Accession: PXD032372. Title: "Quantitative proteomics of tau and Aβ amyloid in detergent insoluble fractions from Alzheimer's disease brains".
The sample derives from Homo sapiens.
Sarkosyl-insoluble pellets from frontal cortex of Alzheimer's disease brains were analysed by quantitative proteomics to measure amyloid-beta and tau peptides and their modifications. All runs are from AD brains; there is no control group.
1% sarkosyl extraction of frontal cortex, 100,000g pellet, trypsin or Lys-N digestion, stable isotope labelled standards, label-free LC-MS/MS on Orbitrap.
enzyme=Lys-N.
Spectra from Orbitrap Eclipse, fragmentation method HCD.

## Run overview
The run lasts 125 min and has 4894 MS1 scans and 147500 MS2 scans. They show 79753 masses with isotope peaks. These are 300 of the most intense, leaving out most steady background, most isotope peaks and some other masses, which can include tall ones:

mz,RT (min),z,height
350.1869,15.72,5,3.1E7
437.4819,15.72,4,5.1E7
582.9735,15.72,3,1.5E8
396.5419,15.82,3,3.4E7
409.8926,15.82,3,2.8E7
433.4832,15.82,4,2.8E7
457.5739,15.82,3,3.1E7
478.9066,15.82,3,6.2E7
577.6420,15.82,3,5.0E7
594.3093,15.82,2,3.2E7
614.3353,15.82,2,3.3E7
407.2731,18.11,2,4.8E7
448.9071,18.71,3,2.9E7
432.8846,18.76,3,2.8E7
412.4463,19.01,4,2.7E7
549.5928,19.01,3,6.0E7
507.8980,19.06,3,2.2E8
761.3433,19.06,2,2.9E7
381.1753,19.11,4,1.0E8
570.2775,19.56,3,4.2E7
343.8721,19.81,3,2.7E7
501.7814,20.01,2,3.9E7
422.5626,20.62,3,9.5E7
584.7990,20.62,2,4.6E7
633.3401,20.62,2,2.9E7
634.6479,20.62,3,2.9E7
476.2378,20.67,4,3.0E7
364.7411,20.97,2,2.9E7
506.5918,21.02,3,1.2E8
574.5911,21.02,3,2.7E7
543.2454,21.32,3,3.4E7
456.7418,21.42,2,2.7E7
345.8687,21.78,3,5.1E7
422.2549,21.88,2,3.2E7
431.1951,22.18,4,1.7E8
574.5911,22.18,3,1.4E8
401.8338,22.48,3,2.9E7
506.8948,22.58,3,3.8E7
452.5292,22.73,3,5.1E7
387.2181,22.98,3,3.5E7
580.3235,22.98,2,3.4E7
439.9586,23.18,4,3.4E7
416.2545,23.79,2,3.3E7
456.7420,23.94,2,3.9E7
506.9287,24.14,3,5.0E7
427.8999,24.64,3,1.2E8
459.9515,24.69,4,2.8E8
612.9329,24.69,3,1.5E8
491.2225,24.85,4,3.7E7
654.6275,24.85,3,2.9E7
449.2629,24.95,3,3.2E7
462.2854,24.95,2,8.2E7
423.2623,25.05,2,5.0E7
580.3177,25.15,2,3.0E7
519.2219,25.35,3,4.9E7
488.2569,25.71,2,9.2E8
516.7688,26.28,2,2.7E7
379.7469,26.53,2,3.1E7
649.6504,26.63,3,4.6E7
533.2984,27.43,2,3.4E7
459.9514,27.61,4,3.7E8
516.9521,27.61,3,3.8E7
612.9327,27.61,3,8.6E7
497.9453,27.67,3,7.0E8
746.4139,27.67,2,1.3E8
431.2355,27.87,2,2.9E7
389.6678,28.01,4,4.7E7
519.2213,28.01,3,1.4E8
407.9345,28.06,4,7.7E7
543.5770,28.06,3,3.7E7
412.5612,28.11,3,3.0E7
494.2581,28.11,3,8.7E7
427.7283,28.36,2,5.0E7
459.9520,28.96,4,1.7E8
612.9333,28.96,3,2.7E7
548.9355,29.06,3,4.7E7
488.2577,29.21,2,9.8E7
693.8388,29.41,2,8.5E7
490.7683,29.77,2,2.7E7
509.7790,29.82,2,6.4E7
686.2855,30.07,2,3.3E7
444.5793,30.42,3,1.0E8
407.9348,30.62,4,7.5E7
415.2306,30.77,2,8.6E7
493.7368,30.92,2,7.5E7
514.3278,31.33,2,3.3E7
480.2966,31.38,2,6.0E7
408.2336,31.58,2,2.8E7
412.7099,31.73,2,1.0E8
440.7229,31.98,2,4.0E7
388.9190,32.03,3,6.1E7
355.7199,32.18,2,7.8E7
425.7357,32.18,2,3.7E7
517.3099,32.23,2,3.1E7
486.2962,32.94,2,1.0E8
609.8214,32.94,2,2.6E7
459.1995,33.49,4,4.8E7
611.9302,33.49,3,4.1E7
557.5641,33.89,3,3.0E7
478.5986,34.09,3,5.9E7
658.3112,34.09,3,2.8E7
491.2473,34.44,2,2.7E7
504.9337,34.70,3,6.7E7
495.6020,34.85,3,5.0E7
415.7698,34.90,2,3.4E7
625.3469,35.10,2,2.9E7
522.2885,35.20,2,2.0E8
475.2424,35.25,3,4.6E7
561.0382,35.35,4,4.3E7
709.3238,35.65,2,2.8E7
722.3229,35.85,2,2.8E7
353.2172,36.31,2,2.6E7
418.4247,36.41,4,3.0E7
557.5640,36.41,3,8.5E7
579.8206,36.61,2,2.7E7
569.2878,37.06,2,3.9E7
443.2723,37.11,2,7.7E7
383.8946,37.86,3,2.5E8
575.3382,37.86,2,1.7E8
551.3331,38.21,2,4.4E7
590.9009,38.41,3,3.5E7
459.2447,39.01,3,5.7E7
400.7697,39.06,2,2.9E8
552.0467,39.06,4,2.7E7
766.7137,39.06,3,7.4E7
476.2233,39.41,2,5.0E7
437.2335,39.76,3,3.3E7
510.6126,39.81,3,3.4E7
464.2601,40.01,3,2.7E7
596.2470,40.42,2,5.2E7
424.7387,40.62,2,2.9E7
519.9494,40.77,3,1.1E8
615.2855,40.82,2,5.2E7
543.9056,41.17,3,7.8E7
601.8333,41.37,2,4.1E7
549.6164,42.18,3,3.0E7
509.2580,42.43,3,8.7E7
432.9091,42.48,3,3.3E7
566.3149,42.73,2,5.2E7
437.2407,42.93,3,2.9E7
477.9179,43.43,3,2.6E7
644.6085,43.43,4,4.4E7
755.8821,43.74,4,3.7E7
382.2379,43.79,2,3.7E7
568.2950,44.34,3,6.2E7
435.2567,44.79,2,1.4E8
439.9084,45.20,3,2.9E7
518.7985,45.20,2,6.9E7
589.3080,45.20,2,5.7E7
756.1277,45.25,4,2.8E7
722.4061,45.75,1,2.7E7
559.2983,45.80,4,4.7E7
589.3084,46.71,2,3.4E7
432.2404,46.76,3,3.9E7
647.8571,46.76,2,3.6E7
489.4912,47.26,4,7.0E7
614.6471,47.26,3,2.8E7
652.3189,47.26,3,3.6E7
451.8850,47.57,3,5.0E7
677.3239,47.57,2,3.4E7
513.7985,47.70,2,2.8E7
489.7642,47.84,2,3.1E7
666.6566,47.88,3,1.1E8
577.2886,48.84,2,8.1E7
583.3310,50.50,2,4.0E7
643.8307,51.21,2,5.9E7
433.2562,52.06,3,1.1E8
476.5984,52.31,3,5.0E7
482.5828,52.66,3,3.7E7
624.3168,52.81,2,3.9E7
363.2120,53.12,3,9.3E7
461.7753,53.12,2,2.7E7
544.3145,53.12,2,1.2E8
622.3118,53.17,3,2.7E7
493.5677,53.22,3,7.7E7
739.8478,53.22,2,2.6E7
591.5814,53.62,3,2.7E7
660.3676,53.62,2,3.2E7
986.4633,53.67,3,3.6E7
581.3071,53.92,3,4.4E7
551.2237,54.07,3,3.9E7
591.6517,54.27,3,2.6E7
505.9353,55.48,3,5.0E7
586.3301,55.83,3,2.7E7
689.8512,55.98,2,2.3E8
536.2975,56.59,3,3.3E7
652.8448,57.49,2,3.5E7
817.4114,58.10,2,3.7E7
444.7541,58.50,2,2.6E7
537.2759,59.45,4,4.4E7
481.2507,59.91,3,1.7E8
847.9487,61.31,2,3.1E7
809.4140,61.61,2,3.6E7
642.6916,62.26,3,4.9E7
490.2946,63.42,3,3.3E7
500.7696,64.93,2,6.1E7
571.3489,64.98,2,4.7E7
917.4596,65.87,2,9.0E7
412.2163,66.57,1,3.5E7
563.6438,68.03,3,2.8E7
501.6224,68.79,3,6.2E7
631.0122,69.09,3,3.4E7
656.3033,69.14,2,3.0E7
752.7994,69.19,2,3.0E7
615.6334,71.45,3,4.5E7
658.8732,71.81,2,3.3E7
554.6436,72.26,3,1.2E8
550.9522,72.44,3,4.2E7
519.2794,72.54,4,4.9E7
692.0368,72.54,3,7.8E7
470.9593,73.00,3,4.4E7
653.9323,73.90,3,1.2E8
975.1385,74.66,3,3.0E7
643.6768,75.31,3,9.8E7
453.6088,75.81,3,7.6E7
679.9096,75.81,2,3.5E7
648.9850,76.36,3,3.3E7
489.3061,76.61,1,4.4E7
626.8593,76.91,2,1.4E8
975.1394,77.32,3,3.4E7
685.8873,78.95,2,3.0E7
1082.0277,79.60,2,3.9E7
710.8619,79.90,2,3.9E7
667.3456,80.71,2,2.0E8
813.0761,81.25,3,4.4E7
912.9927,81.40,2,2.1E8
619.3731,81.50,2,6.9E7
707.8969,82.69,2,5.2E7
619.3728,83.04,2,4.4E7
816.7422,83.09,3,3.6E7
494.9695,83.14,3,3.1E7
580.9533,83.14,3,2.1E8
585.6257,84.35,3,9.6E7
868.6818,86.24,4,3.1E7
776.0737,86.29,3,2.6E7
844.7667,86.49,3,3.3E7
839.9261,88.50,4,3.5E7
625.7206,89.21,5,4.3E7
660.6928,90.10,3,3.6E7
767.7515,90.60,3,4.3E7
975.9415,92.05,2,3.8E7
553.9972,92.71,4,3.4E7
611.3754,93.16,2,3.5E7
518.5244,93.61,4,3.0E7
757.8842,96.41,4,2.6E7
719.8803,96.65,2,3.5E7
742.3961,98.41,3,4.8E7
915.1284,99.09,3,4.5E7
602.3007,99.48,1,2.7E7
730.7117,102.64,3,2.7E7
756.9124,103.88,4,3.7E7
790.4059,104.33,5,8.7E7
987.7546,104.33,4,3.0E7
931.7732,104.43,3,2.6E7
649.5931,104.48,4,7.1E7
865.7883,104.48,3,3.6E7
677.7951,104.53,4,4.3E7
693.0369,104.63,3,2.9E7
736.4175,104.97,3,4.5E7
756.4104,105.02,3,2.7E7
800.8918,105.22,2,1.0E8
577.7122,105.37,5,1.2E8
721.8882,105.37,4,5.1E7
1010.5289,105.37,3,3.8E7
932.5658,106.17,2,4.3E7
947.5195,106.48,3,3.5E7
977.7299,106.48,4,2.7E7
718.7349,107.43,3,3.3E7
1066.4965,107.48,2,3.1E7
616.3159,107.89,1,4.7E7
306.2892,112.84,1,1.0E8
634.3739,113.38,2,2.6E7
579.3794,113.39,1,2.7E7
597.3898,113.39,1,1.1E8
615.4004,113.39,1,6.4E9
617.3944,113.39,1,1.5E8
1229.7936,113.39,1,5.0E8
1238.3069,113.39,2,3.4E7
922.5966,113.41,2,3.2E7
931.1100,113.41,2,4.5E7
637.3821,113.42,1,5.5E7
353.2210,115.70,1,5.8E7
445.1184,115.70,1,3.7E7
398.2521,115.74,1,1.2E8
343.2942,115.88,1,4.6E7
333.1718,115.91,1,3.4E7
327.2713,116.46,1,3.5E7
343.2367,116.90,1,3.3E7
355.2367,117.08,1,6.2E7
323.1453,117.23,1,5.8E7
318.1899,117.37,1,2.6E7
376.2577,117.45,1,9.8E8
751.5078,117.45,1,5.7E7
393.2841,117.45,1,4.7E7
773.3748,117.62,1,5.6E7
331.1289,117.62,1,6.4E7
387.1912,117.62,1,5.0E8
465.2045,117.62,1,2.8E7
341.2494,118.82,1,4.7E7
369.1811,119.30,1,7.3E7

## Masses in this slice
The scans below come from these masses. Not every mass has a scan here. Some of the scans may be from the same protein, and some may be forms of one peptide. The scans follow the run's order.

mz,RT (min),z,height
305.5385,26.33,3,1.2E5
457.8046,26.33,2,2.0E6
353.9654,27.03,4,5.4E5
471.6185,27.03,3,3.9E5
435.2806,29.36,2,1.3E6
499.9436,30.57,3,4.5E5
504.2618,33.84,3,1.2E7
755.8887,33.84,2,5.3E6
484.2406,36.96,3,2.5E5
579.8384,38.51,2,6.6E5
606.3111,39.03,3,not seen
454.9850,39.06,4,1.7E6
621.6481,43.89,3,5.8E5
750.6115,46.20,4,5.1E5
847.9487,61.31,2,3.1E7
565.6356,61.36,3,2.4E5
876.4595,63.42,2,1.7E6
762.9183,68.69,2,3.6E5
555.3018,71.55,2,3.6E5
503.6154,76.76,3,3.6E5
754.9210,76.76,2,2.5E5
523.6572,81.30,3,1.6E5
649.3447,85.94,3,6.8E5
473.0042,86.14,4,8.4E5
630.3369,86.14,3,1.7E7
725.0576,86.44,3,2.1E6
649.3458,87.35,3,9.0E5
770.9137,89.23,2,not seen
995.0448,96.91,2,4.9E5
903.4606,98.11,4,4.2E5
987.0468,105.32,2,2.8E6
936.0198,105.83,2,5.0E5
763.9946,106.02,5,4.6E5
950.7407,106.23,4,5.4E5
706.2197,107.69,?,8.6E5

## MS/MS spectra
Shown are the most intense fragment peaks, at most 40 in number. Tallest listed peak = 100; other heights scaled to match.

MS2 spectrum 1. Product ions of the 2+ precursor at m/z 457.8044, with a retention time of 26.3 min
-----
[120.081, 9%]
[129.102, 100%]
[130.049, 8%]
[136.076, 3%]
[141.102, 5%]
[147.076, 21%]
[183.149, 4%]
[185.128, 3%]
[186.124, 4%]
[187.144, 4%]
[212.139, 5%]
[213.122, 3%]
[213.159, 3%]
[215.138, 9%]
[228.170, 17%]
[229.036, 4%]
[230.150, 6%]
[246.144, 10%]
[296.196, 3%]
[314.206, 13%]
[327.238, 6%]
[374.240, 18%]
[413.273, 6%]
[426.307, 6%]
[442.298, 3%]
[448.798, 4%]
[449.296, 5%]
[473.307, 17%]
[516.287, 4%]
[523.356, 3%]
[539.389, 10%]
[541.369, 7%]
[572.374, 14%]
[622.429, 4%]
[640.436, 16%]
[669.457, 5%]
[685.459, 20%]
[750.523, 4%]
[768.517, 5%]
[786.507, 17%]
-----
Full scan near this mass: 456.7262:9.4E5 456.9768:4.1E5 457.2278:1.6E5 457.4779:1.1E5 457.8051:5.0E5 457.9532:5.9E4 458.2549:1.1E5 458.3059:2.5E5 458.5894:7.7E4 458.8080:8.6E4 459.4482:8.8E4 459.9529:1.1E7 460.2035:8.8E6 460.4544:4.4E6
Peptide call: KTLVVKVQ - near certain
Peak assignments:
y1-NH3 130.049
y1 147.076
int. TL-CO 187.144
b2-H2O 212.139
b2-NH3 213.122
int. LV 213.159
int. TL 215.138
int. VK 228.170
b2 230.150
y2 246.144
int. TLV-H2O 296.196
int. TLV 314.206
int. VVK 327.238
y3 374.240
int. TLVV 413.273
int. VVKV 426.307
b4 442.298
precursor-H2O^2 448.798
precursor-NH3^2 449.296
y4 473.307
b5-H2O 523.356
b5 541.369
y5 572.374
b6 669.457
y6 685.459
b7-H2O 750.523
y7 786.507

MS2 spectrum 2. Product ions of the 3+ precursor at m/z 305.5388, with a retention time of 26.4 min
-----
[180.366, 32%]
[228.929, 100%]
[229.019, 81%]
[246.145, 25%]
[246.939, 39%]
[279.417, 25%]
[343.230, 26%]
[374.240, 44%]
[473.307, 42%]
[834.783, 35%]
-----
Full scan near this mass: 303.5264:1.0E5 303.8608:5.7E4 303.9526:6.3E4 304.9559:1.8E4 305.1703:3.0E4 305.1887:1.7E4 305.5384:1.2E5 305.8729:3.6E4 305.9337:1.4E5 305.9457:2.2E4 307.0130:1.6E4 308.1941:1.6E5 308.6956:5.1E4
The same neutral mass as scan 1, at another charge and at about the same time. Shared peaks include that scan's y2, y3 and y4.
Peptide call: KTLVVKVQ - likely; alternatively KTIVLVKN - long shot
More than one peptide fits the precursor and some of the fragments.
Peak assignments (first sequence):
y2 246.145
b3 343.230
y3 374.240
y4 473.307

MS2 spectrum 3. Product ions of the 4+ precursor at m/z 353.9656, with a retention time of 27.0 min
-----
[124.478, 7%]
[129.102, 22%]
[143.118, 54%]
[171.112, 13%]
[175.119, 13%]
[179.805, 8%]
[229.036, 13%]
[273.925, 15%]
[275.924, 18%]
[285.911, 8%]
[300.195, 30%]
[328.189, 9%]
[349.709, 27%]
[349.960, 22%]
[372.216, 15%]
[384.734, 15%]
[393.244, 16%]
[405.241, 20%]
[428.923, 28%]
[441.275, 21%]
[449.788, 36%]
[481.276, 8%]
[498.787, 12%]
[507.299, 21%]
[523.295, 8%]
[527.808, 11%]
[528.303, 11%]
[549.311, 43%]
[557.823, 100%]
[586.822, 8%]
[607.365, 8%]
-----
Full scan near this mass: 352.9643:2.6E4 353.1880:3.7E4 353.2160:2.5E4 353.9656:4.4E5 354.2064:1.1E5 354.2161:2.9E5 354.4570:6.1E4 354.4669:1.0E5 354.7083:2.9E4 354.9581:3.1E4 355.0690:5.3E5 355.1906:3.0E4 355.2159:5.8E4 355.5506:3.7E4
Peptide call: KAVTDLLGRRQR - near certain
Peak assignments:
int. AV-CO 143.118
int. AV 171.112
y1 175.119
y7^3 300.195
y5-NH3^2 328.189
precursor-NH3^4 349.709
precursor-NH3^4 isotope 349.960
y9^3 372.216
y6-NH3^2 384.734
y6^2 393.244
y10^3 405.241
y11^3 428.923
y7-NH3^2 441.275
y7^2 449.788
y8-NH3^2 498.787
y8^2 507.299
y9-NH3^2 549.311
y9^2 557.823
y10^2 607.365

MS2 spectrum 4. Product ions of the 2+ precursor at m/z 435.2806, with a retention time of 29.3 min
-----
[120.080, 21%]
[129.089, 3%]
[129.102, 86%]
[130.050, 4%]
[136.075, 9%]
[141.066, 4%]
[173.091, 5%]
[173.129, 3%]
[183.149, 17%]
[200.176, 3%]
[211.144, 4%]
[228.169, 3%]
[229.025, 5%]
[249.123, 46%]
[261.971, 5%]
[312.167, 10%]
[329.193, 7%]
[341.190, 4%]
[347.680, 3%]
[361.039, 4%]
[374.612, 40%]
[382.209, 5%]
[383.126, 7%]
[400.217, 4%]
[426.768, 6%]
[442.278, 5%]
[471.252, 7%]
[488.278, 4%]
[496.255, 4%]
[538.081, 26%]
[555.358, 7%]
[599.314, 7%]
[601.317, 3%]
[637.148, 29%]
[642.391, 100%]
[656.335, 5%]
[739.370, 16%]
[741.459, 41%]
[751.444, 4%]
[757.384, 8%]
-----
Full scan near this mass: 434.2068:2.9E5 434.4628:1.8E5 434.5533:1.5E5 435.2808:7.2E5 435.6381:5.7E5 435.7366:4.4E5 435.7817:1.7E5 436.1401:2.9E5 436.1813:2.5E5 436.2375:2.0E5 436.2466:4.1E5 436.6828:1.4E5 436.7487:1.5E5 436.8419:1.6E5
Peptide call: KVSIIPRG - near certain
Peak assignments:
a2 200.176
b2-NH3 211.144
b2 228.169
y3-NH3 312.167
y3 329.193
precursor-NH3^2 426.768
y4 442.278
y5 555.358
y6 642.391
y7 741.459

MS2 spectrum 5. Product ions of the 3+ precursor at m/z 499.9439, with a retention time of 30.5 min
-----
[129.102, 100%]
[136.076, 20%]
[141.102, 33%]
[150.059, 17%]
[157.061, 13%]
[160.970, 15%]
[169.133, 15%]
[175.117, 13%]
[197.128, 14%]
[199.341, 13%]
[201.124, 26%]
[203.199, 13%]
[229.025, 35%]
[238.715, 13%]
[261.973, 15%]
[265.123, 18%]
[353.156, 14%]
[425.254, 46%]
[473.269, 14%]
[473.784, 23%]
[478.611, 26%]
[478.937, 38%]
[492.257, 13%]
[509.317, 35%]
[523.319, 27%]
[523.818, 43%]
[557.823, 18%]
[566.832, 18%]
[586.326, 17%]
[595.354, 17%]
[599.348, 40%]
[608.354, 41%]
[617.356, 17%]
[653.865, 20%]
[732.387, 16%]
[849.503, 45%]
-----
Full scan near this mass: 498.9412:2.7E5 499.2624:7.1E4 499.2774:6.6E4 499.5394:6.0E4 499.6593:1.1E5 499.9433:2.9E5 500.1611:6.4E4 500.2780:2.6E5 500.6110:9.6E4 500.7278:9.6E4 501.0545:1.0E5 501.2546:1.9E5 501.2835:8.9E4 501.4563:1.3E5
Peptide call: KNLSRIHPVSTM[Oxidation]V - very likely
Peak assignments:
y2-CH4SO 201.124
y2 265.123
b7^2 425.254
b8^2 473.784
precursor-CH4SO^3 478.611
b9^2 523.319
b10-H2O^2 557.823
b10^2 566.832
b11-H2O^2 608.354
b11^2 617.356
b7 849.503

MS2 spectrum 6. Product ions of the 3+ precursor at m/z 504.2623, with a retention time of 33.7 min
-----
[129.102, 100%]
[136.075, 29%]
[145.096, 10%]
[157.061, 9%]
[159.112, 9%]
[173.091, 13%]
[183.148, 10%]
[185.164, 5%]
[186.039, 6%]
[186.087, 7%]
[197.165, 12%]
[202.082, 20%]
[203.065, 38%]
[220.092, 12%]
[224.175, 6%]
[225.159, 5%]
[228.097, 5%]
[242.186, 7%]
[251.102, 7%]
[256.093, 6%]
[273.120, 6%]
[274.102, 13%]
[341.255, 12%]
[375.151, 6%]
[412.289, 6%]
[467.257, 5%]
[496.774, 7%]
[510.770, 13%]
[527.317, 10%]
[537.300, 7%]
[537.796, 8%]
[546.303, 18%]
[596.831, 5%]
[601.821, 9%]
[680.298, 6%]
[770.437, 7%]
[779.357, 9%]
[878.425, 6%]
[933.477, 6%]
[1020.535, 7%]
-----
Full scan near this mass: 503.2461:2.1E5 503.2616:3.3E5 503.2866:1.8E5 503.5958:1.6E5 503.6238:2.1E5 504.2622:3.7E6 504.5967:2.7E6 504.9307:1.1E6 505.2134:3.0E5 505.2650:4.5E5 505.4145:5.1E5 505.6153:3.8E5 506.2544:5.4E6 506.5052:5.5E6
Peptide call: KIVADKDYSVTANS - near certain
Peak assignments:
Y immonium 136.075
int. TA-CO 145.096
int. TA 173.091
int. AN 186.087
y2-H2O 202.082
y2-NH3 203.065
y2 220.092
b2-H2O 224.175
b2-NH3 225.159
b2 242.186
int. YS 251.102
y3-H2O 273.120
y3-NH3 274.102
b3 341.255
y4-NH3 375.151
b4 412.289
b8^2 467.257
b9^2 510.770
b5 527.317
b11-H2O^2 601.821
b7 770.437
b9 1020.535

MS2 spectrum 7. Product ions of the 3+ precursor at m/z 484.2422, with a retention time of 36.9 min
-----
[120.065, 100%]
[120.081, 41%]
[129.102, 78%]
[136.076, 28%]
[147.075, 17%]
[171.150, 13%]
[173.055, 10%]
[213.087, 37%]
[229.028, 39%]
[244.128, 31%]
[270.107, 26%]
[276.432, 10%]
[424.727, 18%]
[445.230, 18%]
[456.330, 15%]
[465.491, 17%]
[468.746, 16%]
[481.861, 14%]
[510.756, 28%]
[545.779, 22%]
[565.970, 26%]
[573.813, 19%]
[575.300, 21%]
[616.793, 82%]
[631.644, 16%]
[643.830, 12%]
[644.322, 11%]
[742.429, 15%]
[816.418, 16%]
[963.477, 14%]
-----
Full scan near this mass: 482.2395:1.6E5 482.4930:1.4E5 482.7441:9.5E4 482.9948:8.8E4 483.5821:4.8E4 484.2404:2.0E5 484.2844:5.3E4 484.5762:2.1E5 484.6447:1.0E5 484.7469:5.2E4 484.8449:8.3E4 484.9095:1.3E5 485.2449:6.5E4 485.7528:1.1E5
Peptide call: KRGVSC[Carbamidomethyl]QFGPDVT - very likely
Peak assignments:
y1 120.065
F immonium 120.081
int. GVS 244.128
int. GPD 270.107
b9^2 510.756
b11^2 616.793
b7 816.418
b8 963.477

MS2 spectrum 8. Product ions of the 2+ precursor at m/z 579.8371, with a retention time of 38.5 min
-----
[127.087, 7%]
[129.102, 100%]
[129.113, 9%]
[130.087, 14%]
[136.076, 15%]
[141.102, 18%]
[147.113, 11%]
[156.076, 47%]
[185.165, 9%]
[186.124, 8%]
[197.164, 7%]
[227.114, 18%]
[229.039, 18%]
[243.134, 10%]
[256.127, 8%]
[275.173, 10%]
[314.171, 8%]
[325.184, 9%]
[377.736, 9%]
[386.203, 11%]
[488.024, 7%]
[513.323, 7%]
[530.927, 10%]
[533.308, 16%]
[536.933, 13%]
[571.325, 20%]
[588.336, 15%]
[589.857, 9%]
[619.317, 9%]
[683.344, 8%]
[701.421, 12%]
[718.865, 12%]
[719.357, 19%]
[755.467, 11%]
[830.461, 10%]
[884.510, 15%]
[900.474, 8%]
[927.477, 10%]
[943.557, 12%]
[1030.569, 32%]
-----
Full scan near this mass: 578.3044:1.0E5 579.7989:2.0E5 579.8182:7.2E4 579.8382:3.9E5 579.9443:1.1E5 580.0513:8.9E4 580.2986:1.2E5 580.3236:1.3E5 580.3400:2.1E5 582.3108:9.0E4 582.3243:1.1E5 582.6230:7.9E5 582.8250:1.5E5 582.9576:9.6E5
Peptide call: KSLEIAIEQK - near certain
Peak assignments:
y1-H2O 129.102
y1-NH3 130.087
y1 147.113
y2 275.173
int. EIA 314.171
y3-H2O 386.203
precursor-NH3^2 571.325
y5 588.336
y6 701.421
b7 755.467
y7 830.461
b8 884.510
y8 943.557
y9 1030.569

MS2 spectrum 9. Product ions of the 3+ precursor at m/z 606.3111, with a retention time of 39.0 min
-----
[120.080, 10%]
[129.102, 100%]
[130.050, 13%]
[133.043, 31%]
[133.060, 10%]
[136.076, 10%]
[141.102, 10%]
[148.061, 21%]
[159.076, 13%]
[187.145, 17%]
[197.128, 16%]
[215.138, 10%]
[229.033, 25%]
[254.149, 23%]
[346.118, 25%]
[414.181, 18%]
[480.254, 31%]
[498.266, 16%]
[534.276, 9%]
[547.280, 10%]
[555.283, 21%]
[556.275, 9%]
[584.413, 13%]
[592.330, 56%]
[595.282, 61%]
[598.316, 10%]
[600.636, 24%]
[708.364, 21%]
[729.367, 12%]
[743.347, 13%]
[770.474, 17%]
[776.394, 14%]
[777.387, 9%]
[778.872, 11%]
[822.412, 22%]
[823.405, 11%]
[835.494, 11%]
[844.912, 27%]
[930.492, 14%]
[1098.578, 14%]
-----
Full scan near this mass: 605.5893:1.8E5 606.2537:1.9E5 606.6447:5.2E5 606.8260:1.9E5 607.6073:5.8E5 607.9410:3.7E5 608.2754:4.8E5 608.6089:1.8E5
Peptide call: KHRVIGSGC[Carbamidomethyl]NLDSARF - very likely
Peak assignments:
F immonium 120.080
C(cam) immonium 133.043
y4 480.254
b9^2 498.266
b10^2 555.283
y5 595.282
precursor-NH3^3 600.636
y6 708.364
y14^2 776.394
y7 822.412
b8 835.494
y15^2 844.912

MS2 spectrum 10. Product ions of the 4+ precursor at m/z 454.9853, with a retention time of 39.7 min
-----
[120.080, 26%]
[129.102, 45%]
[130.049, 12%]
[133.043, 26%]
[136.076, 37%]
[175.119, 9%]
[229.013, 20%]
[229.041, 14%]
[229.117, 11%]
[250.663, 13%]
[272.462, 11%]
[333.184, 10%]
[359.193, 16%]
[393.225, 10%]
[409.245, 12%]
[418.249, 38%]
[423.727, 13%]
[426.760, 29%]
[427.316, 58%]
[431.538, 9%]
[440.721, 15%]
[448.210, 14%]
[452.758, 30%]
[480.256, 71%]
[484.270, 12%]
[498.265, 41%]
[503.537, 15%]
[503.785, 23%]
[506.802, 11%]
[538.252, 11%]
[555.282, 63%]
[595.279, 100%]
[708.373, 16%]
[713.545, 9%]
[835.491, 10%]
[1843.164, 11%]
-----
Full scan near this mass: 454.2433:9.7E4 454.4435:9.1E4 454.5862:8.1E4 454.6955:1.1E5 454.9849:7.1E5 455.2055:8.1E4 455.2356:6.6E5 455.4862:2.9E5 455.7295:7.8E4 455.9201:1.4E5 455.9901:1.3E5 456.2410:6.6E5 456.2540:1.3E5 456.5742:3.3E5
The same neutral mass as scan 9, in a different charge state. Shared peaks include scan 9's b8, b9^2, b10^2, y4, y5 and y6.
Peptide call: KHRVIGSGC[Carbamidomethyl]NLDSARF - very likely
Peak assignments:
F immonium 120.080
C(cam) immonium 133.043
int. LD 229.117
y3 393.225
b8-H2O^2 409.245
b8^2 418.249
y4 480.256
b9^2 498.265
b10^2 555.282
y5 595.279
y6 708.373
b8 835.491

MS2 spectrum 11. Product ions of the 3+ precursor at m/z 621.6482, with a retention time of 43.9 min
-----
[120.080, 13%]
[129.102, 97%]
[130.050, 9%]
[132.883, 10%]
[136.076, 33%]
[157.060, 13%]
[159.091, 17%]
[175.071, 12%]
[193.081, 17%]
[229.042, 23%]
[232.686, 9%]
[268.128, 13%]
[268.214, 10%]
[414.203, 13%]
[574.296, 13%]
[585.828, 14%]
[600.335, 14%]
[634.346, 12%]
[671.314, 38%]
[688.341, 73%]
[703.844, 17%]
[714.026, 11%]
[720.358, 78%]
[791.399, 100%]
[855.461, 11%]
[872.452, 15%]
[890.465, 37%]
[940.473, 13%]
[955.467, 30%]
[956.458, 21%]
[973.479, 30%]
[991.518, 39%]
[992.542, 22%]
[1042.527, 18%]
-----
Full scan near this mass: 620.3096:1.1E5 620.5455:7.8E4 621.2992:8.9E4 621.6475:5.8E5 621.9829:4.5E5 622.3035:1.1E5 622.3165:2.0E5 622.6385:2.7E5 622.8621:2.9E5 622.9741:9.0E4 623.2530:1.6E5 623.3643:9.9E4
Peptide call: KWSTANPSTVAGRVSAGSS - very likely
Peak assignments:
W immonium 159.091
y2-H2O 175.071
y2 193.081
b5 574.296
b6-NH3 671.314
b6 688.341
y8 720.358
y9 791.399
y10-H2O 872.452
y10 890.465
b9-H2O 955.467
b9-NH3 956.458
b9 973.479
y11 991.518

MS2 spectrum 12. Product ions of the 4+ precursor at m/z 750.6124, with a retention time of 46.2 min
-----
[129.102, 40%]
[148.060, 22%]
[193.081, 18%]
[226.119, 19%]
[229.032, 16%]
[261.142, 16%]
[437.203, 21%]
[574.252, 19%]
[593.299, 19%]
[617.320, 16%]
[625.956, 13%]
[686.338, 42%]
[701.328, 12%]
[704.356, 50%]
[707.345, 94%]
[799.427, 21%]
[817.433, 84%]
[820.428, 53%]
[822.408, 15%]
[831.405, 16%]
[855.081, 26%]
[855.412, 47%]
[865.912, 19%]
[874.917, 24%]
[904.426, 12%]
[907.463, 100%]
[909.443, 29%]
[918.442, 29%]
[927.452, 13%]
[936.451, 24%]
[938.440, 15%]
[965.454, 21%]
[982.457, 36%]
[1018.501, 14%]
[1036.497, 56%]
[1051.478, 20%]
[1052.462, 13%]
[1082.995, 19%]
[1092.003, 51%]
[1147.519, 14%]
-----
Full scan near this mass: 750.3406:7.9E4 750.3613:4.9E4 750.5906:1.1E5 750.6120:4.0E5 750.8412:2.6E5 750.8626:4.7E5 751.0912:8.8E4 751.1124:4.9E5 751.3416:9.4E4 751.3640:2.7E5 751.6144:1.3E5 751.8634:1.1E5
Peptide call: KSSGSVASLPQSDRSSSSSQESLNRPFSS - near certain
Peak assignments:
y2 193.081
int. PQ 226.119
y4 437.203
y5 593.299
b7 617.320
b8-H2O 686.338
b8 704.356
y6 707.345
b9-H2O 799.427
b9 817.433
y7 820.428
b17-H2O^2 822.408
b17^2 831.405
b25^3 855.081
b25^3 isotope 855.412
b18-H2O^2 865.912
b18^2 874.917
y8 907.463
b19-H2O^2 909.443
b19^2 918.442
b27^3 936.451
b28^3 965.454
b20^2 982.457
y9-H2O 1018.501
y9 1036.497
y20-H2O^2 1082.995
y20^2 1092.003
y10-NH3 1147.519

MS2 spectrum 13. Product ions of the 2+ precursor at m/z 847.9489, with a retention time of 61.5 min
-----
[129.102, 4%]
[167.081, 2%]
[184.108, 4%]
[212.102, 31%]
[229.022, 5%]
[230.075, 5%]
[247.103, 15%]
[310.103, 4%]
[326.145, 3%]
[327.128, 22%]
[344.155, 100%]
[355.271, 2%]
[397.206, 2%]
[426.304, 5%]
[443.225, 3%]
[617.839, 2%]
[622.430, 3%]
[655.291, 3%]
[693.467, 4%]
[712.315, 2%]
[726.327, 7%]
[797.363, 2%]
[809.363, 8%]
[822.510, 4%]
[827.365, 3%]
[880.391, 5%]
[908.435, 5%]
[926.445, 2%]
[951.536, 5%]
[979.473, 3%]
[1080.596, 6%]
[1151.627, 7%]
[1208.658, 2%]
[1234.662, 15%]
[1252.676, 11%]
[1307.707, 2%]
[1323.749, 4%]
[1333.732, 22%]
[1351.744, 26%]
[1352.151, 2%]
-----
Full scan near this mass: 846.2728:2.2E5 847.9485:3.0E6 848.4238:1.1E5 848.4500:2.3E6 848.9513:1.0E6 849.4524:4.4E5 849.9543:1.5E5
Peptide call: KLIAPVAEEEATVPNN - near certain
Peak assignments:
int. PN-CO 184.108
int. PN 212.102
y2-NH3 230.075
y2 247.103
y3-H2O 326.145
y3-NH3 327.128
y3 344.155
b3 355.271
int. PVAE 397.206
b4 426.304
y4 443.225
b12-H2O^2 617.839
b6 622.430
int. PVAEEE 655.291
b7 693.467
y7-H2O 726.327
b8 822.510
b9 951.536
b10 1080.596
b11 1151.627
b12-H2O 1234.662
b12 1252.676
a13 1323.749
b13-H2O 1333.732
b13 1351.744

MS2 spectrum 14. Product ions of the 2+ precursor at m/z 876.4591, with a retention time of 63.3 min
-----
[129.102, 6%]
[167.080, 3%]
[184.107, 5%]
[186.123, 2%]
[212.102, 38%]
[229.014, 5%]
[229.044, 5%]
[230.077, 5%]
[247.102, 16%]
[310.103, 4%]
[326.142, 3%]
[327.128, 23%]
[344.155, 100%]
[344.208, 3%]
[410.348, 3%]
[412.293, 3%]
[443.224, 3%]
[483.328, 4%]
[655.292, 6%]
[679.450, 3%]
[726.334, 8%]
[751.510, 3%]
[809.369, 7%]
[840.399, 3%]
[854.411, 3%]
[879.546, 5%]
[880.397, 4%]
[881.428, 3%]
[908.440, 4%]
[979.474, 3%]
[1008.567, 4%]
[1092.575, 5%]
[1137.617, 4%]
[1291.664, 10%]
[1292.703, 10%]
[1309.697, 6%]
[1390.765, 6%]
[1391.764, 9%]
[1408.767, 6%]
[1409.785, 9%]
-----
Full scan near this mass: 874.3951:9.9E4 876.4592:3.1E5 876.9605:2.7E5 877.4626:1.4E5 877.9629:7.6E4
Relative to scan 13, this peptide measures about 57.02 Da heavier. The peaks in common include that scan's y2, y3 and y4. Shifted by that mass: scan 13's b3 to 412.293, b4 to 483.328, b6 to 679.450, b9 to 1008.567, b10 to 1137.617.
Peptide call: [Carbamidomethyl]-KLIAPVAEEEATVPNN - likely; alternatively K[Carbamidomethyl]LIAPVAEEEATVPNN - long shot
Too few site-determining ions to place the modification firmly.
Peak assignments (first sequence):
int. PN-CO 184.107
b1 186.123
int. PN 212.102
y2-NH3 230.077
y2 247.102
y3-NH3 327.128
y3 344.155
b3 412.293
y4 443.224
b4 483.328
int. PVAEEE 655.292
b6 679.450
y7-H2O 726.334
b9 1008.567
b10 1137.617
b12-H2O 1291.664
b12 1309.697
b13-H2O 1390.765
b13-NH3 1391.764
b13 1408.767

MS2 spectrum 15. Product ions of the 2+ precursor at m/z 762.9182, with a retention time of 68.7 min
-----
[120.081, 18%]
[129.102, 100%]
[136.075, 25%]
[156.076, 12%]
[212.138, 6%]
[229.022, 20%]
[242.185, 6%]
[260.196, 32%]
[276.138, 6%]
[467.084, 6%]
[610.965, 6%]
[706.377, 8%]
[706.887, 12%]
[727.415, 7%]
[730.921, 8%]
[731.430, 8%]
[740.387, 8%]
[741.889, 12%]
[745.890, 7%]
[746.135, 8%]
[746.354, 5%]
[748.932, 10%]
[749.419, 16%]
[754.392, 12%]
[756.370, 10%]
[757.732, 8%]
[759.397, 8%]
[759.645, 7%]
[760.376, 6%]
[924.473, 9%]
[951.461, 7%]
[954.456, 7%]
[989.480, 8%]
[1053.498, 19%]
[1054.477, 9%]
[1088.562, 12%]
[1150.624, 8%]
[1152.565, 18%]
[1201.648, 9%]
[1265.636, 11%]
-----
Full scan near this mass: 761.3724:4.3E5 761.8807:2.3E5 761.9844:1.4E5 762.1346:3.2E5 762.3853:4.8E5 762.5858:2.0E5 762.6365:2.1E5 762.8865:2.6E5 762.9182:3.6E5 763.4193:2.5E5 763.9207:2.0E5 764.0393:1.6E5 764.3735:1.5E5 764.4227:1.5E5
Peptide call: KM[Oxidation]VVESAYEVIKL - very likely
Peak assignments:
Y immonium 136.075
b2-CH4SO 212.138
y2-H2O 242.185
y2 260.196
b2 276.138
precursor-CH4SO^2 730.921
b9 1053.498
b10-CH4SO 1088.562
y10 1150.624
b10 1152.565
b11-CH4SO 1201.648
b11 1265.636

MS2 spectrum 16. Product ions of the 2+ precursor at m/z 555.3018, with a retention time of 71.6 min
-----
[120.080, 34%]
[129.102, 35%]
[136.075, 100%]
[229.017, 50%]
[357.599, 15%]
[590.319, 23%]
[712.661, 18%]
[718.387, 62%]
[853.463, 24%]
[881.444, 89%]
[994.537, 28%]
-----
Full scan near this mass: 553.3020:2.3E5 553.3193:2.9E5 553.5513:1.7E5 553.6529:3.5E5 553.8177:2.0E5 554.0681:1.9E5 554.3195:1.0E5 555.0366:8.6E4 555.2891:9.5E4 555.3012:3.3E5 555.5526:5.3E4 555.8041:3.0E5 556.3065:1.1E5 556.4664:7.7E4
Peptide call: KGLGYAQYLP - very likely
Peak assignments:
Y immonium 136.075
b6 590.319
b7 718.387
b8 881.444
b9 994.537

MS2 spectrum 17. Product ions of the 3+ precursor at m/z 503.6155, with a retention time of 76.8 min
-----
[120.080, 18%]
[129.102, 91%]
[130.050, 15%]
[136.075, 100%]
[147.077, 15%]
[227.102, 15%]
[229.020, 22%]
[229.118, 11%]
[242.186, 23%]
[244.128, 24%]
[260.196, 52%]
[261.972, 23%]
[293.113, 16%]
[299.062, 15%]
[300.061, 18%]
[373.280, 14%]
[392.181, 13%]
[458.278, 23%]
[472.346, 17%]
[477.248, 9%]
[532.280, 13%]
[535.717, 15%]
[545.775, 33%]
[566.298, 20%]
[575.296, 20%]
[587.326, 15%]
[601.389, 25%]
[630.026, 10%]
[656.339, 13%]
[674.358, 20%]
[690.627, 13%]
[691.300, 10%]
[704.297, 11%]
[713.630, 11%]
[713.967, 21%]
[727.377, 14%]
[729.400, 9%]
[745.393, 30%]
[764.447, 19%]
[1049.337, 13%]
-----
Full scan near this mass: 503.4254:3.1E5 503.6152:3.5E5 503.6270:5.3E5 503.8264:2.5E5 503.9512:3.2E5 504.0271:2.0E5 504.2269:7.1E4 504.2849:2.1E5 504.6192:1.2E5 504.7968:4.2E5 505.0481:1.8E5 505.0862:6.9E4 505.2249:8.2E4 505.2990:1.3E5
Peptide call: KMVVESAYEVIKL - near certain
Peak assignments:
Y immonium 136.075
y2-H2O 242.186
y2 260.196
y3 373.280
int. YEV 392.181
b4 458.278
y4 472.346
b5 587.326
y5 601.389
b6-H2O 656.339
b6 674.358
b7-H2O 727.377
b7 745.393
y6 764.447

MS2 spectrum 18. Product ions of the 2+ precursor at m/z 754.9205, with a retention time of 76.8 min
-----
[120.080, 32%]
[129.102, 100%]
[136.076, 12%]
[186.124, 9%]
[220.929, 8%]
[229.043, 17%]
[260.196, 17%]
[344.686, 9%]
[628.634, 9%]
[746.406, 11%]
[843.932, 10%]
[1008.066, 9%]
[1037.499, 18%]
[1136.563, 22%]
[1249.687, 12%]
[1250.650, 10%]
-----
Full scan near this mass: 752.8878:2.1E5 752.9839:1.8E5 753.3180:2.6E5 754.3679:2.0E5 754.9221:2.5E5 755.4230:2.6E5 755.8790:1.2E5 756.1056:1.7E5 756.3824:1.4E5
Compared with scan 15, this peptide measures about 16.00 Da lighter. Recurring here: that scan's y2. Moved by the same mass: that scan's b9 to 1037.499, b10 to 1136.563.
Peptide call: KMVVESAYEVIKL - very likely
Peak assignments:
Y immonium 136.076
y2 260.196
precursor-NH3^2 746.406
b9 1037.499
b10 1136.563
y11 1249.687

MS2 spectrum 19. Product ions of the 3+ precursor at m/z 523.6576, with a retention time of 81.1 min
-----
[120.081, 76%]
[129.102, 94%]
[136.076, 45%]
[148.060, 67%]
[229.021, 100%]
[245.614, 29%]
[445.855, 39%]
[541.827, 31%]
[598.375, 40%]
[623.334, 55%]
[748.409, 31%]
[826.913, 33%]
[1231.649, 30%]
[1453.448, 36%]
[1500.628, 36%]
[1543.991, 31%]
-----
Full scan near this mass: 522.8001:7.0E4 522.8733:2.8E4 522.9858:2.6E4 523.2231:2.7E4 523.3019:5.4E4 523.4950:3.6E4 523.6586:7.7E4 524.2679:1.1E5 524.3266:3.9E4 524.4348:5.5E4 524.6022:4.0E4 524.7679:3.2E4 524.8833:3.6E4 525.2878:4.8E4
Peptide call: KKADVEKVALLLLE - very likely
Peak assignments:
b2^2 129.102
y1 148.060
b10^2 541.827
b11^2 598.375

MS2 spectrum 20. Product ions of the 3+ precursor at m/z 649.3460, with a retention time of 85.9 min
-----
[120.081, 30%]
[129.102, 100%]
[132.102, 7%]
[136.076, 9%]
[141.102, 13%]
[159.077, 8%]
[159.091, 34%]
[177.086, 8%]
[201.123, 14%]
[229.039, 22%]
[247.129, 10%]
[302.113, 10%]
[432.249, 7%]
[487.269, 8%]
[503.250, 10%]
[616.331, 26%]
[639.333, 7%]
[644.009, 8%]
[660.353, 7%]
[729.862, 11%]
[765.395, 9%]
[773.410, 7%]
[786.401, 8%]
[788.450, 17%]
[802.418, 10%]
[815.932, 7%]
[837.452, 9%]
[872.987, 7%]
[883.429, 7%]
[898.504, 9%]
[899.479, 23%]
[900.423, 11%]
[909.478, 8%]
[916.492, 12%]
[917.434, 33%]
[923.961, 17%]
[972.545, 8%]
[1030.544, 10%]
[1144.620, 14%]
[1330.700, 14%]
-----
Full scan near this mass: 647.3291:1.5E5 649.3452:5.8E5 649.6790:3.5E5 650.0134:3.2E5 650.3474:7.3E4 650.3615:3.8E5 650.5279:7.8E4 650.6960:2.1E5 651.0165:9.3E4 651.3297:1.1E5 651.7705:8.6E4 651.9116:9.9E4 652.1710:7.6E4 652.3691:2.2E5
Peptide call: KSADTLWDIQKD[Carbamidomethyl]LKDL - toss-up; alternatively KSADTLWDIQKDLK[Carbamidomethyl]DL - long shot
Too few site-determining ions to place the modification firmly.
Peak assignments (first sequence):
y1 132.102
int. SA 159.077
W immonium 159.091
y2 247.129
int. WD 302.113
b5 503.250
b6 616.331
y5 660.353
b12^2 729.862
b13^2 786.401
y6 788.450
b7 802.418
y7-H2O 898.504
y7-NH3 899.479
b8-NH3 900.423
y15^2 909.478
b8 917.434
y9 1144.620
y10 1330.700

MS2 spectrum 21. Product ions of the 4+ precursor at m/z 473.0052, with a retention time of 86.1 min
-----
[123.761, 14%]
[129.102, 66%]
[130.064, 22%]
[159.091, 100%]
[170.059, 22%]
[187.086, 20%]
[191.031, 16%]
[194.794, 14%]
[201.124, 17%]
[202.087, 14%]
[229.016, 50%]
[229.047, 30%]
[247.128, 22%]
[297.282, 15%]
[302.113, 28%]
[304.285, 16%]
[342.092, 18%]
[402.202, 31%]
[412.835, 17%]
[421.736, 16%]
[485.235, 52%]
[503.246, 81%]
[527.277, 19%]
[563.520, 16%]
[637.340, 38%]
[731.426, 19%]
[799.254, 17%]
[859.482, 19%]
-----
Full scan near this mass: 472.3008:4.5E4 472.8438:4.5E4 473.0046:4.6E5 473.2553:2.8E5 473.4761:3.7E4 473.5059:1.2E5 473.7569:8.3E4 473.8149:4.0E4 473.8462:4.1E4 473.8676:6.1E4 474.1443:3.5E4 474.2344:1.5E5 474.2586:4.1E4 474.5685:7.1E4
Peptide call: KSADTLWDIQKDLKDL - very likely
Peak assignments:
W immonium 159.091
y2 247.128
int. WD 302.113
b4 402.202
y7-NH3^2 421.736
b5-H2O 485.235
b5 503.246
y10^2 637.340
y6 731.426
y7 859.482

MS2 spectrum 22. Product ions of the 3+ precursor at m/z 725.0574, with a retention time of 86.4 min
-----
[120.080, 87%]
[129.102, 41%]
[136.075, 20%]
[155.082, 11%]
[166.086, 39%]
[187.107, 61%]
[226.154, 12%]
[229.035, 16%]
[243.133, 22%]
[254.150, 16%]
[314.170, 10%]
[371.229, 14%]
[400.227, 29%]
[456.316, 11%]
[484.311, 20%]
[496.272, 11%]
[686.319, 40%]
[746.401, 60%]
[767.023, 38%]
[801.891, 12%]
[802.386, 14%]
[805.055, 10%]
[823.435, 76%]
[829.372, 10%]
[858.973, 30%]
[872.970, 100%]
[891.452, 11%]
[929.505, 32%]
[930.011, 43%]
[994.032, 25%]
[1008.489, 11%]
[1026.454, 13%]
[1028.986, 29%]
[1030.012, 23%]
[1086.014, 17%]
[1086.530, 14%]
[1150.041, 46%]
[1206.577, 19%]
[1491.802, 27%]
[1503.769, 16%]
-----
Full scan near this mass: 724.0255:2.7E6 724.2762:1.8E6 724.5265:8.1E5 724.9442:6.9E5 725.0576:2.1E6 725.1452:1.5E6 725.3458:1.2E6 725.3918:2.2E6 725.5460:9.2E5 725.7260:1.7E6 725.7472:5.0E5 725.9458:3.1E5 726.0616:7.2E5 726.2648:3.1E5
Peptide call: KELIFQETARFQPGVLEAP - very likely
Peak assignments:
F immonium 120.080
int. PG 155.082
y2 187.107
int. EL 243.133
int. PGV 254.150
int. LEA 314.170
b3 371.229
a4 456.316
b4 484.311
int. PGVLE 496.272
b12^2 746.401
b14^2 823.435
b15^2 872.970
b16^2 929.505
b16^2 isotope 930.011
b17^2 994.032
b12 1491.802

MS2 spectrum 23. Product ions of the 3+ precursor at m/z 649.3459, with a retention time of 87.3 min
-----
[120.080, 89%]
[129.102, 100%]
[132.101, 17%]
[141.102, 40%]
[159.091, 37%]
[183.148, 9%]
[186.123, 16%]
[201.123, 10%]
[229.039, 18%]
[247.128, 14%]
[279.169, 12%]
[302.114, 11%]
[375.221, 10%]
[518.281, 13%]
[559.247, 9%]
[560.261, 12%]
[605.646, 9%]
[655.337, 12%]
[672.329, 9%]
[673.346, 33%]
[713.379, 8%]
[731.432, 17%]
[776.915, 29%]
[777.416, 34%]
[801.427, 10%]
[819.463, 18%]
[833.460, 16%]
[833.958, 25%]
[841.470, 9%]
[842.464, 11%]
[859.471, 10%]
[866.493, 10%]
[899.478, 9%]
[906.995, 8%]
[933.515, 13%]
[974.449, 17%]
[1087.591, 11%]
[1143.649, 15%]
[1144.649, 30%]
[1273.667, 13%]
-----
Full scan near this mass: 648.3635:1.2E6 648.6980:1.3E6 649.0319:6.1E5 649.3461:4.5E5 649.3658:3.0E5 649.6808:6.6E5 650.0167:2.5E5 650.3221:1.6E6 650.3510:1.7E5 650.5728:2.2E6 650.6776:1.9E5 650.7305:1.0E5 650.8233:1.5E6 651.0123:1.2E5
Peptide call: [Carbamidomethyl]-KSADTLWDIQKDLKDL - toss-up; alternatively KSAD[Carbamidomethyl]TLWDIQKDLKDL - long shot; alternatively K[Carbamidomethyl]SADTLWDIQKDLKDL - long shot
Too few site-determining ions to place the modification firmly.
Peak assignments (first sequence):
y1 132.101
W immonium 159.091
b1 186.123
y2 247.128
y3 375.221
b5 560.261
b6-H2O 655.337
b6 673.346
y7-H2O 841.470
b8 974.449
y9 1087.591
y10 1273.667

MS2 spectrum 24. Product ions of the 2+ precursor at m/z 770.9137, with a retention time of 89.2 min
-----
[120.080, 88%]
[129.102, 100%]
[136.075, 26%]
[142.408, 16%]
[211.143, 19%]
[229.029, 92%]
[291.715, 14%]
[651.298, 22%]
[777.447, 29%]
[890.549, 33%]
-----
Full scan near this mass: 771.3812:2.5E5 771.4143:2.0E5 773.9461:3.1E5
Peptide call: KTVYVSVLPTTADF - toss-up
Peak assignments:
F immonium 120.080
Y immonium 136.075
int. LP 211.143
y6 651.298
b7 777.447
b8 890.549

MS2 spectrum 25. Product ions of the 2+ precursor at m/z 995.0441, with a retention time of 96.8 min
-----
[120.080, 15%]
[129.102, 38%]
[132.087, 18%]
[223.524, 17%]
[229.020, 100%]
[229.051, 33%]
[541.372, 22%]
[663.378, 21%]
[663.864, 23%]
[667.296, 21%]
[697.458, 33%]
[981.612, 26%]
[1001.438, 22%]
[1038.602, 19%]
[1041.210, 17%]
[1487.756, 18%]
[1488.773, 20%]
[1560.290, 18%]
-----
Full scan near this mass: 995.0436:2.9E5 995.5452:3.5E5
Peptide call: KITVVGVGQVGM[Oxidation]AC[Carbamidomethyl]AISILG - toss-up
Peak assignments:
b5 541.372
b7 697.458
b10 981.612
b15 1487.756

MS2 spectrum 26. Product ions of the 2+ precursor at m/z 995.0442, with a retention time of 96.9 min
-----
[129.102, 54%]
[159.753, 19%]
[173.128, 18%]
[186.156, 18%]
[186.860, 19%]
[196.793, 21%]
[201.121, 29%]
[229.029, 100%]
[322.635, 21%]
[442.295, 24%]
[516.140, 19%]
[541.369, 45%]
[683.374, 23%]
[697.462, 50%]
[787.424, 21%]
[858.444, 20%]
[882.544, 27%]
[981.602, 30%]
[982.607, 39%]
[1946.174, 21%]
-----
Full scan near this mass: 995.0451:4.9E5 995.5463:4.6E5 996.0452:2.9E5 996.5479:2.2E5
Peptide call: KITVVGVGQVGM[Oxidation]AC[Carbamidomethyl]AISILG - very likely
Peak assignments:
b4 442.295
b5 541.369
b7 697.462
b9 882.544
b10 981.602

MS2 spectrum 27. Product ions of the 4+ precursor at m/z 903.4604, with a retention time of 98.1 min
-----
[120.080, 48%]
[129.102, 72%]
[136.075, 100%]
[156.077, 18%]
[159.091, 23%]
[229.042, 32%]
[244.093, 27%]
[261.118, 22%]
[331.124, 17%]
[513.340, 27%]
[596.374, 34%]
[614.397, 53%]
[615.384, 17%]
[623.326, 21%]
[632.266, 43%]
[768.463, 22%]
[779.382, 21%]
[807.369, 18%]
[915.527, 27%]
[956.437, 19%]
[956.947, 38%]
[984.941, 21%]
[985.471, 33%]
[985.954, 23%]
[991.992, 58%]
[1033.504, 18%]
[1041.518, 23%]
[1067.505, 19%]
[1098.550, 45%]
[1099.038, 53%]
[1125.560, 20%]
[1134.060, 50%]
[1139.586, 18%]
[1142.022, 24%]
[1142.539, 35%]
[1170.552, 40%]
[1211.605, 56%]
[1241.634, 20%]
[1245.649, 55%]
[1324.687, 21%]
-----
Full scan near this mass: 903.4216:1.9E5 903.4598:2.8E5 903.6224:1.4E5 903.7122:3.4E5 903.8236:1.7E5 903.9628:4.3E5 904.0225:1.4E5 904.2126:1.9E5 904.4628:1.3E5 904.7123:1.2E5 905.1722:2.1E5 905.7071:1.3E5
Peptide call: KLASLTPGFSGADVANVC[Carbamidomethyl]NEAALIAARHLSDSINQ - very likely
Peak assignments:
F immonium 120.080
y2-NH3 244.093
y2 261.118
int. SGAD 331.124
b5 513.340
b6-H2O 596.374
b6 614.397
b13^2 623.326
b8 768.463
b9 915.527
y18^2 991.992
y30^3 1033.504
y19^2 1041.518
y20^2 1098.550
y21-NH3^2 1125.560
y21^2 1134.060
y11 1211.605
b13 1245.649
y12 1324.687

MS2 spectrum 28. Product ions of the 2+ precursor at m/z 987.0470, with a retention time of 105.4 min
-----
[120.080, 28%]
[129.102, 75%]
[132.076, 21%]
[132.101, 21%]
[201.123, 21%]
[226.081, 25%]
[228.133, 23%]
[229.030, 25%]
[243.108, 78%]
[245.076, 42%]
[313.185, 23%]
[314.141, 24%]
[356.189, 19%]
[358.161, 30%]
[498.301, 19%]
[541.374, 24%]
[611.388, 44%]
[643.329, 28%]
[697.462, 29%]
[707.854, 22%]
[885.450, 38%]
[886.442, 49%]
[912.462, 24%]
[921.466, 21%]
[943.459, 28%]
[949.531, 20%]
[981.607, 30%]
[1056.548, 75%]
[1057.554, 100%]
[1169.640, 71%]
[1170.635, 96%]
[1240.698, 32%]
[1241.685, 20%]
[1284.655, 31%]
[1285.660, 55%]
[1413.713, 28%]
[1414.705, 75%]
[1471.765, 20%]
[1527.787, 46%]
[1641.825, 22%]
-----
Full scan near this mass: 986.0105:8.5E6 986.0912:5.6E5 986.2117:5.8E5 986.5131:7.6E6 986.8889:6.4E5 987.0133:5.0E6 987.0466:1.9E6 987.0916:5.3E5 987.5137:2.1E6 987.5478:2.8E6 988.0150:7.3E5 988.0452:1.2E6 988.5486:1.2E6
Relative to scan 26, the neutral mass is about 15.99 Da lighter. Recurring here: scan 26's b5, b7 and b10.
Peptide call: KITVVGVGQVGMAC[Carbamidomethyl]AISILG - very likely
Peak assignments:
b5 541.374
b7 697.462
b19^2 949.531
b10 981.607
b13 1240.698
y15-H2O 1414.705
b15 1471.765
Further peaks fit a co-eluting peptide: KALNALC[Carbamidomethyl]DGLIDELNQAL (2+, m/z 986.01): y1 132.101, b5 498.301, b6 611.388, b8 886.442, b9 943.459, b10 1056.548, b12 1284.655

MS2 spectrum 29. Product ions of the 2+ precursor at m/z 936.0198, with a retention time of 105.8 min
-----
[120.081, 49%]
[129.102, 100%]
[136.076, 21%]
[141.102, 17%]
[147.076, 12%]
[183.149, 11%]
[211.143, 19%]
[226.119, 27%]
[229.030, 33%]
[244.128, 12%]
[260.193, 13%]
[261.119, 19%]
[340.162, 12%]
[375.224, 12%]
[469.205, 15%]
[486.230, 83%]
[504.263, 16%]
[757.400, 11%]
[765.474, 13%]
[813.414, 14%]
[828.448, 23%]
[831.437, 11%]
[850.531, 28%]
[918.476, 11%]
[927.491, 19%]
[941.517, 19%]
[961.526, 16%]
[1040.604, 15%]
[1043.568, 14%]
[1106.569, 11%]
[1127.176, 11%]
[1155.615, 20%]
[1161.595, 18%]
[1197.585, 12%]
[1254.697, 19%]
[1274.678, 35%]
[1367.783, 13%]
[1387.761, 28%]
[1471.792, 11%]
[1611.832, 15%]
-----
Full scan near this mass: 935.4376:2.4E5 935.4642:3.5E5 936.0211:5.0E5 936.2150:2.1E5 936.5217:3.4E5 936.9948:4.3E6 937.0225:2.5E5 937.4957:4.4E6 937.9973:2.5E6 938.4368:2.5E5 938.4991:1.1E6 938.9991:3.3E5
Peptide call: KSLADELALVDVLEDKL - near certain
Peak assignments:
y2 260.193
y3 375.224
y4 504.263
b7 757.400
y7-H2O 813.414
b8 828.448
y7 831.437
precursor-NH3^2 927.491
b9 941.517
b10 1040.604
b11 1155.615
b12 1254.697
b13 1367.783
y13 1471.792
b15 1611.832

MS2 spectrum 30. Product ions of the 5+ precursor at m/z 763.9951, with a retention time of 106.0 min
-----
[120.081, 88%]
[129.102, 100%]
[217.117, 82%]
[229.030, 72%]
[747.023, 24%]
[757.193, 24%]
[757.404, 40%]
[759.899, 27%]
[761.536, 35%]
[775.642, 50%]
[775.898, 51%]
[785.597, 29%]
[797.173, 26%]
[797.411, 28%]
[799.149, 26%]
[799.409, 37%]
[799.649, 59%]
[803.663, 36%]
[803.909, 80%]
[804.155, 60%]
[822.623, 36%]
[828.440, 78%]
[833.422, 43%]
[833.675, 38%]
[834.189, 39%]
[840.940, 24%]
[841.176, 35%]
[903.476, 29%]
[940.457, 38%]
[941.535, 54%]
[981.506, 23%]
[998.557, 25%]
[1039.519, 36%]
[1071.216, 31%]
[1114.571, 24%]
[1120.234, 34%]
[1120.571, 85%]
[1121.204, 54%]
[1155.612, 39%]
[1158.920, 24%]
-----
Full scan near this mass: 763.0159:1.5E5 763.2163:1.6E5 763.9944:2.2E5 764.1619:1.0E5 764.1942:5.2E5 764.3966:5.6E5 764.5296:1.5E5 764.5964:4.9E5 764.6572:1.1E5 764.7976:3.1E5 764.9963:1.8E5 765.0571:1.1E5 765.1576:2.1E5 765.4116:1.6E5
Compared with scan 29, this peptide measures about 1944.91 Da heavier. Recurring here: scan 29's b7, b8, b9 and b11.
Peptide call: KSLADELALVDVLEDKLKGEM[Oxidation]M[Oxidation]DLQHGSLFLQTP - toss-up
Peak assignments:
F immonium 120.081
y2 217.117
b7 757.404
b15-H2O^2 797.411
b8 828.440
b9 941.535
y9-H2O 981.506
b29^3 1071.216
b30^3 1120.234
b30^3 isotope 1120.571
b11 1155.612

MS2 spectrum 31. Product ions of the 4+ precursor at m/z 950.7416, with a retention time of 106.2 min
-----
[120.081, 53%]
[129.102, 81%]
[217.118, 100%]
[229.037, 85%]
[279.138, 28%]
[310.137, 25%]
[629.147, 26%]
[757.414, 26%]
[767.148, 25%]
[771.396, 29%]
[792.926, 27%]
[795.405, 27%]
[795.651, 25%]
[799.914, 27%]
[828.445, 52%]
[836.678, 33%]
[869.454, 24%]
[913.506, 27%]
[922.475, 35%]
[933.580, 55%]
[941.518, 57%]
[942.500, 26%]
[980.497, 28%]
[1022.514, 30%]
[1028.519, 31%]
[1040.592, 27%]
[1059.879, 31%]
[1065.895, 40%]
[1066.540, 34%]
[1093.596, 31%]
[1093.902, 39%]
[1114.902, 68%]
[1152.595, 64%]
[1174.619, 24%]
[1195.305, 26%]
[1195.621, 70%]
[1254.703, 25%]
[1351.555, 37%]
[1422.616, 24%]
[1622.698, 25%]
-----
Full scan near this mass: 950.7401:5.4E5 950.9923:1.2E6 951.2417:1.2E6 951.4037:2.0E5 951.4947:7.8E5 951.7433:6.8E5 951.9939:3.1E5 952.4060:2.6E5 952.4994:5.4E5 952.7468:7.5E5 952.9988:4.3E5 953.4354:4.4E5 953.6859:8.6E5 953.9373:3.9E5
Peptide call: KSLADELALVDVLEDKLKGEMM[Oxidation]DLQHGSLFLQTP - toss-up; alternatively KSLADELALVDVLEDKLKGEM[Oxidation]MDLQHGSLFLQTP - toss-up
Too few site-determining ions to place the modification firmly.
Peak assignments (first sequence):
F immonium 120.081
y2 217.118
b7 757.414
b8 828.445
b9 941.518
y18-NH3^2 1022.514
b10 1040.592
b29^3 1065.895
b30^3 1114.902
b31^3 1152.595
b32^3 1195.305
y32^3 1195.621
b12 1254.703

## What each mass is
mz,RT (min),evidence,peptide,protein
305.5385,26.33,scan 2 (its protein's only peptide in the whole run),KTLVVKVQ (uncertain),"SLC6A1, if the peptide is right (rests on one peptide)"
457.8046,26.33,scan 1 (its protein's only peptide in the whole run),KTLVVKVQ,SLC6A1 (rests on one peptide)
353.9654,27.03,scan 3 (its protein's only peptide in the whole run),KAVTDLLGRRQR,WASL (rests on one peptide)
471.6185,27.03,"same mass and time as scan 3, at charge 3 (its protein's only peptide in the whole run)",KAVTDLLGRRQR,WASL (rests on one peptide)
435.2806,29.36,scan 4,KVSIIPRG,AFG3L2
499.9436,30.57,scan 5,KNLSRIHPVSTM[Oxidation]V,LDHB
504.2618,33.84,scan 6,KIVADKDYSVTANS,LDHB
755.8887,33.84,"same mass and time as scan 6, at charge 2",KIVADKDYSVTANS,LDHB
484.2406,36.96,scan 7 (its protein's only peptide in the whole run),KRGVSC[Carbamidomethyl]QFGPDVT,PPP5C (rests on one peptide)
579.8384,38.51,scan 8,KSLEIAIEQK,ERC2
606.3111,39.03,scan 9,KHRVIGSGC[Carbamidomethyl]NLDSARF,LDHB
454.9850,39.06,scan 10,KHRVIGSGC[Carbamidomethyl]NLDSARF,LDHB
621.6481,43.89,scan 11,KWSTANPSTVAGRVSAGSS,CLASP2
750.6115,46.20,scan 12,KSSGSVASLPQSDRSSSSSQESLNRPFSS,CLASP2
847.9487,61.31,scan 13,KLIAPVAEEEATVPNN,LDHB
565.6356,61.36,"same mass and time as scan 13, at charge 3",KLIAPVAEEEATVPNN,LDHB
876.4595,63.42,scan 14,[Carbamidomethyl]-KLIAPVAEEEATVPNN (site uncertain),LDHB
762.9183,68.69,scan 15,KM[Oxidation]VVESAYEVIKL,LDHB
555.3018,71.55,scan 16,KGLGYAQYLP,AFG3L2
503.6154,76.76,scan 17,KMVVESAYEVIKL,LDHB
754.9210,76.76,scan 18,KMVVESAYEVIKL,LDHB
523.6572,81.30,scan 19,KKADVEKVALLLLE,AFG3L2
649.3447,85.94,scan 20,KSADTLWDIQKD[Carbamidomethyl]LKDL (only a guess),"LDHB, if the peptide is right"
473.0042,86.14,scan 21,KSADTLWDIQKDLKDL,LDHB
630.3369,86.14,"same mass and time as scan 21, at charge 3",KSADTLWDIQKDLKDL,LDHB
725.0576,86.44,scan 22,KELIFQETARFQPGVLEAP,MAPK3
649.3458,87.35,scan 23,[Carbamidomethyl]-KSADTLWDIQKDLKDL (only a guess),"LDHB, if the peptide is right"
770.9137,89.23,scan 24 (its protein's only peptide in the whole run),KTVYVSVLPTTADF (uncertain),"IARS1, if the peptide is right (rests on one peptide)"
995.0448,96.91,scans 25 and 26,KITVVGVGQVGM[Oxidation]AC[Carbamidomethyl]AISILG,LDHB
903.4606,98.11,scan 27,KLASLTPGFSGADVANVC[Carbamidomethyl]NEAALIAARHLSDSINQ,AFG3L2
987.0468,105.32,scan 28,KITVVGVGQVGMAC[Carbamidomethyl]AISILG,LDHB
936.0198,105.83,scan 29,KSLADELALVDVLEDKL,LDHB
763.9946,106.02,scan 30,KSLADELALVDVLEDKLKGEM[Oxidation]M[Oxidation]DLQHGSLFLQTP (uncertain),"LDHB, if the peptide is right"
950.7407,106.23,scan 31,KSLADELALVDVLEDKLKGEMM[Oxidation]DLQHGSLFLQTP (site uncertain),LDHB
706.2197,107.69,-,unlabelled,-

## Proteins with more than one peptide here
- Scans 4, 16, 19 and 27: 4 peptides of Mitochondrial inner membrane m-AAA protease component AFG3L2 (AFG3L2, Q9Y4W6). These scans cover residues 508-542, 593-610 and 719-732 of its 797 residues.
- Scans 5, 6, 9, 10, 13, 14, 15, 17, 18, 21, 26, 28, 29 and 31: 9 peptides of L-lactate dehydrogenase B chain (LDHB, P07195). These scans cover residues 7-90, 156-171, 233-245, 266-278 and 319-334 of its 334 residues. Scans 20, 23, 25 and 30 may belong here too.
- Scans 11 and 12: 2 peptides of CLIP-associating protein 2 (CLASP2, O75122). These scans cover residues 309-356 of its 1294 residues.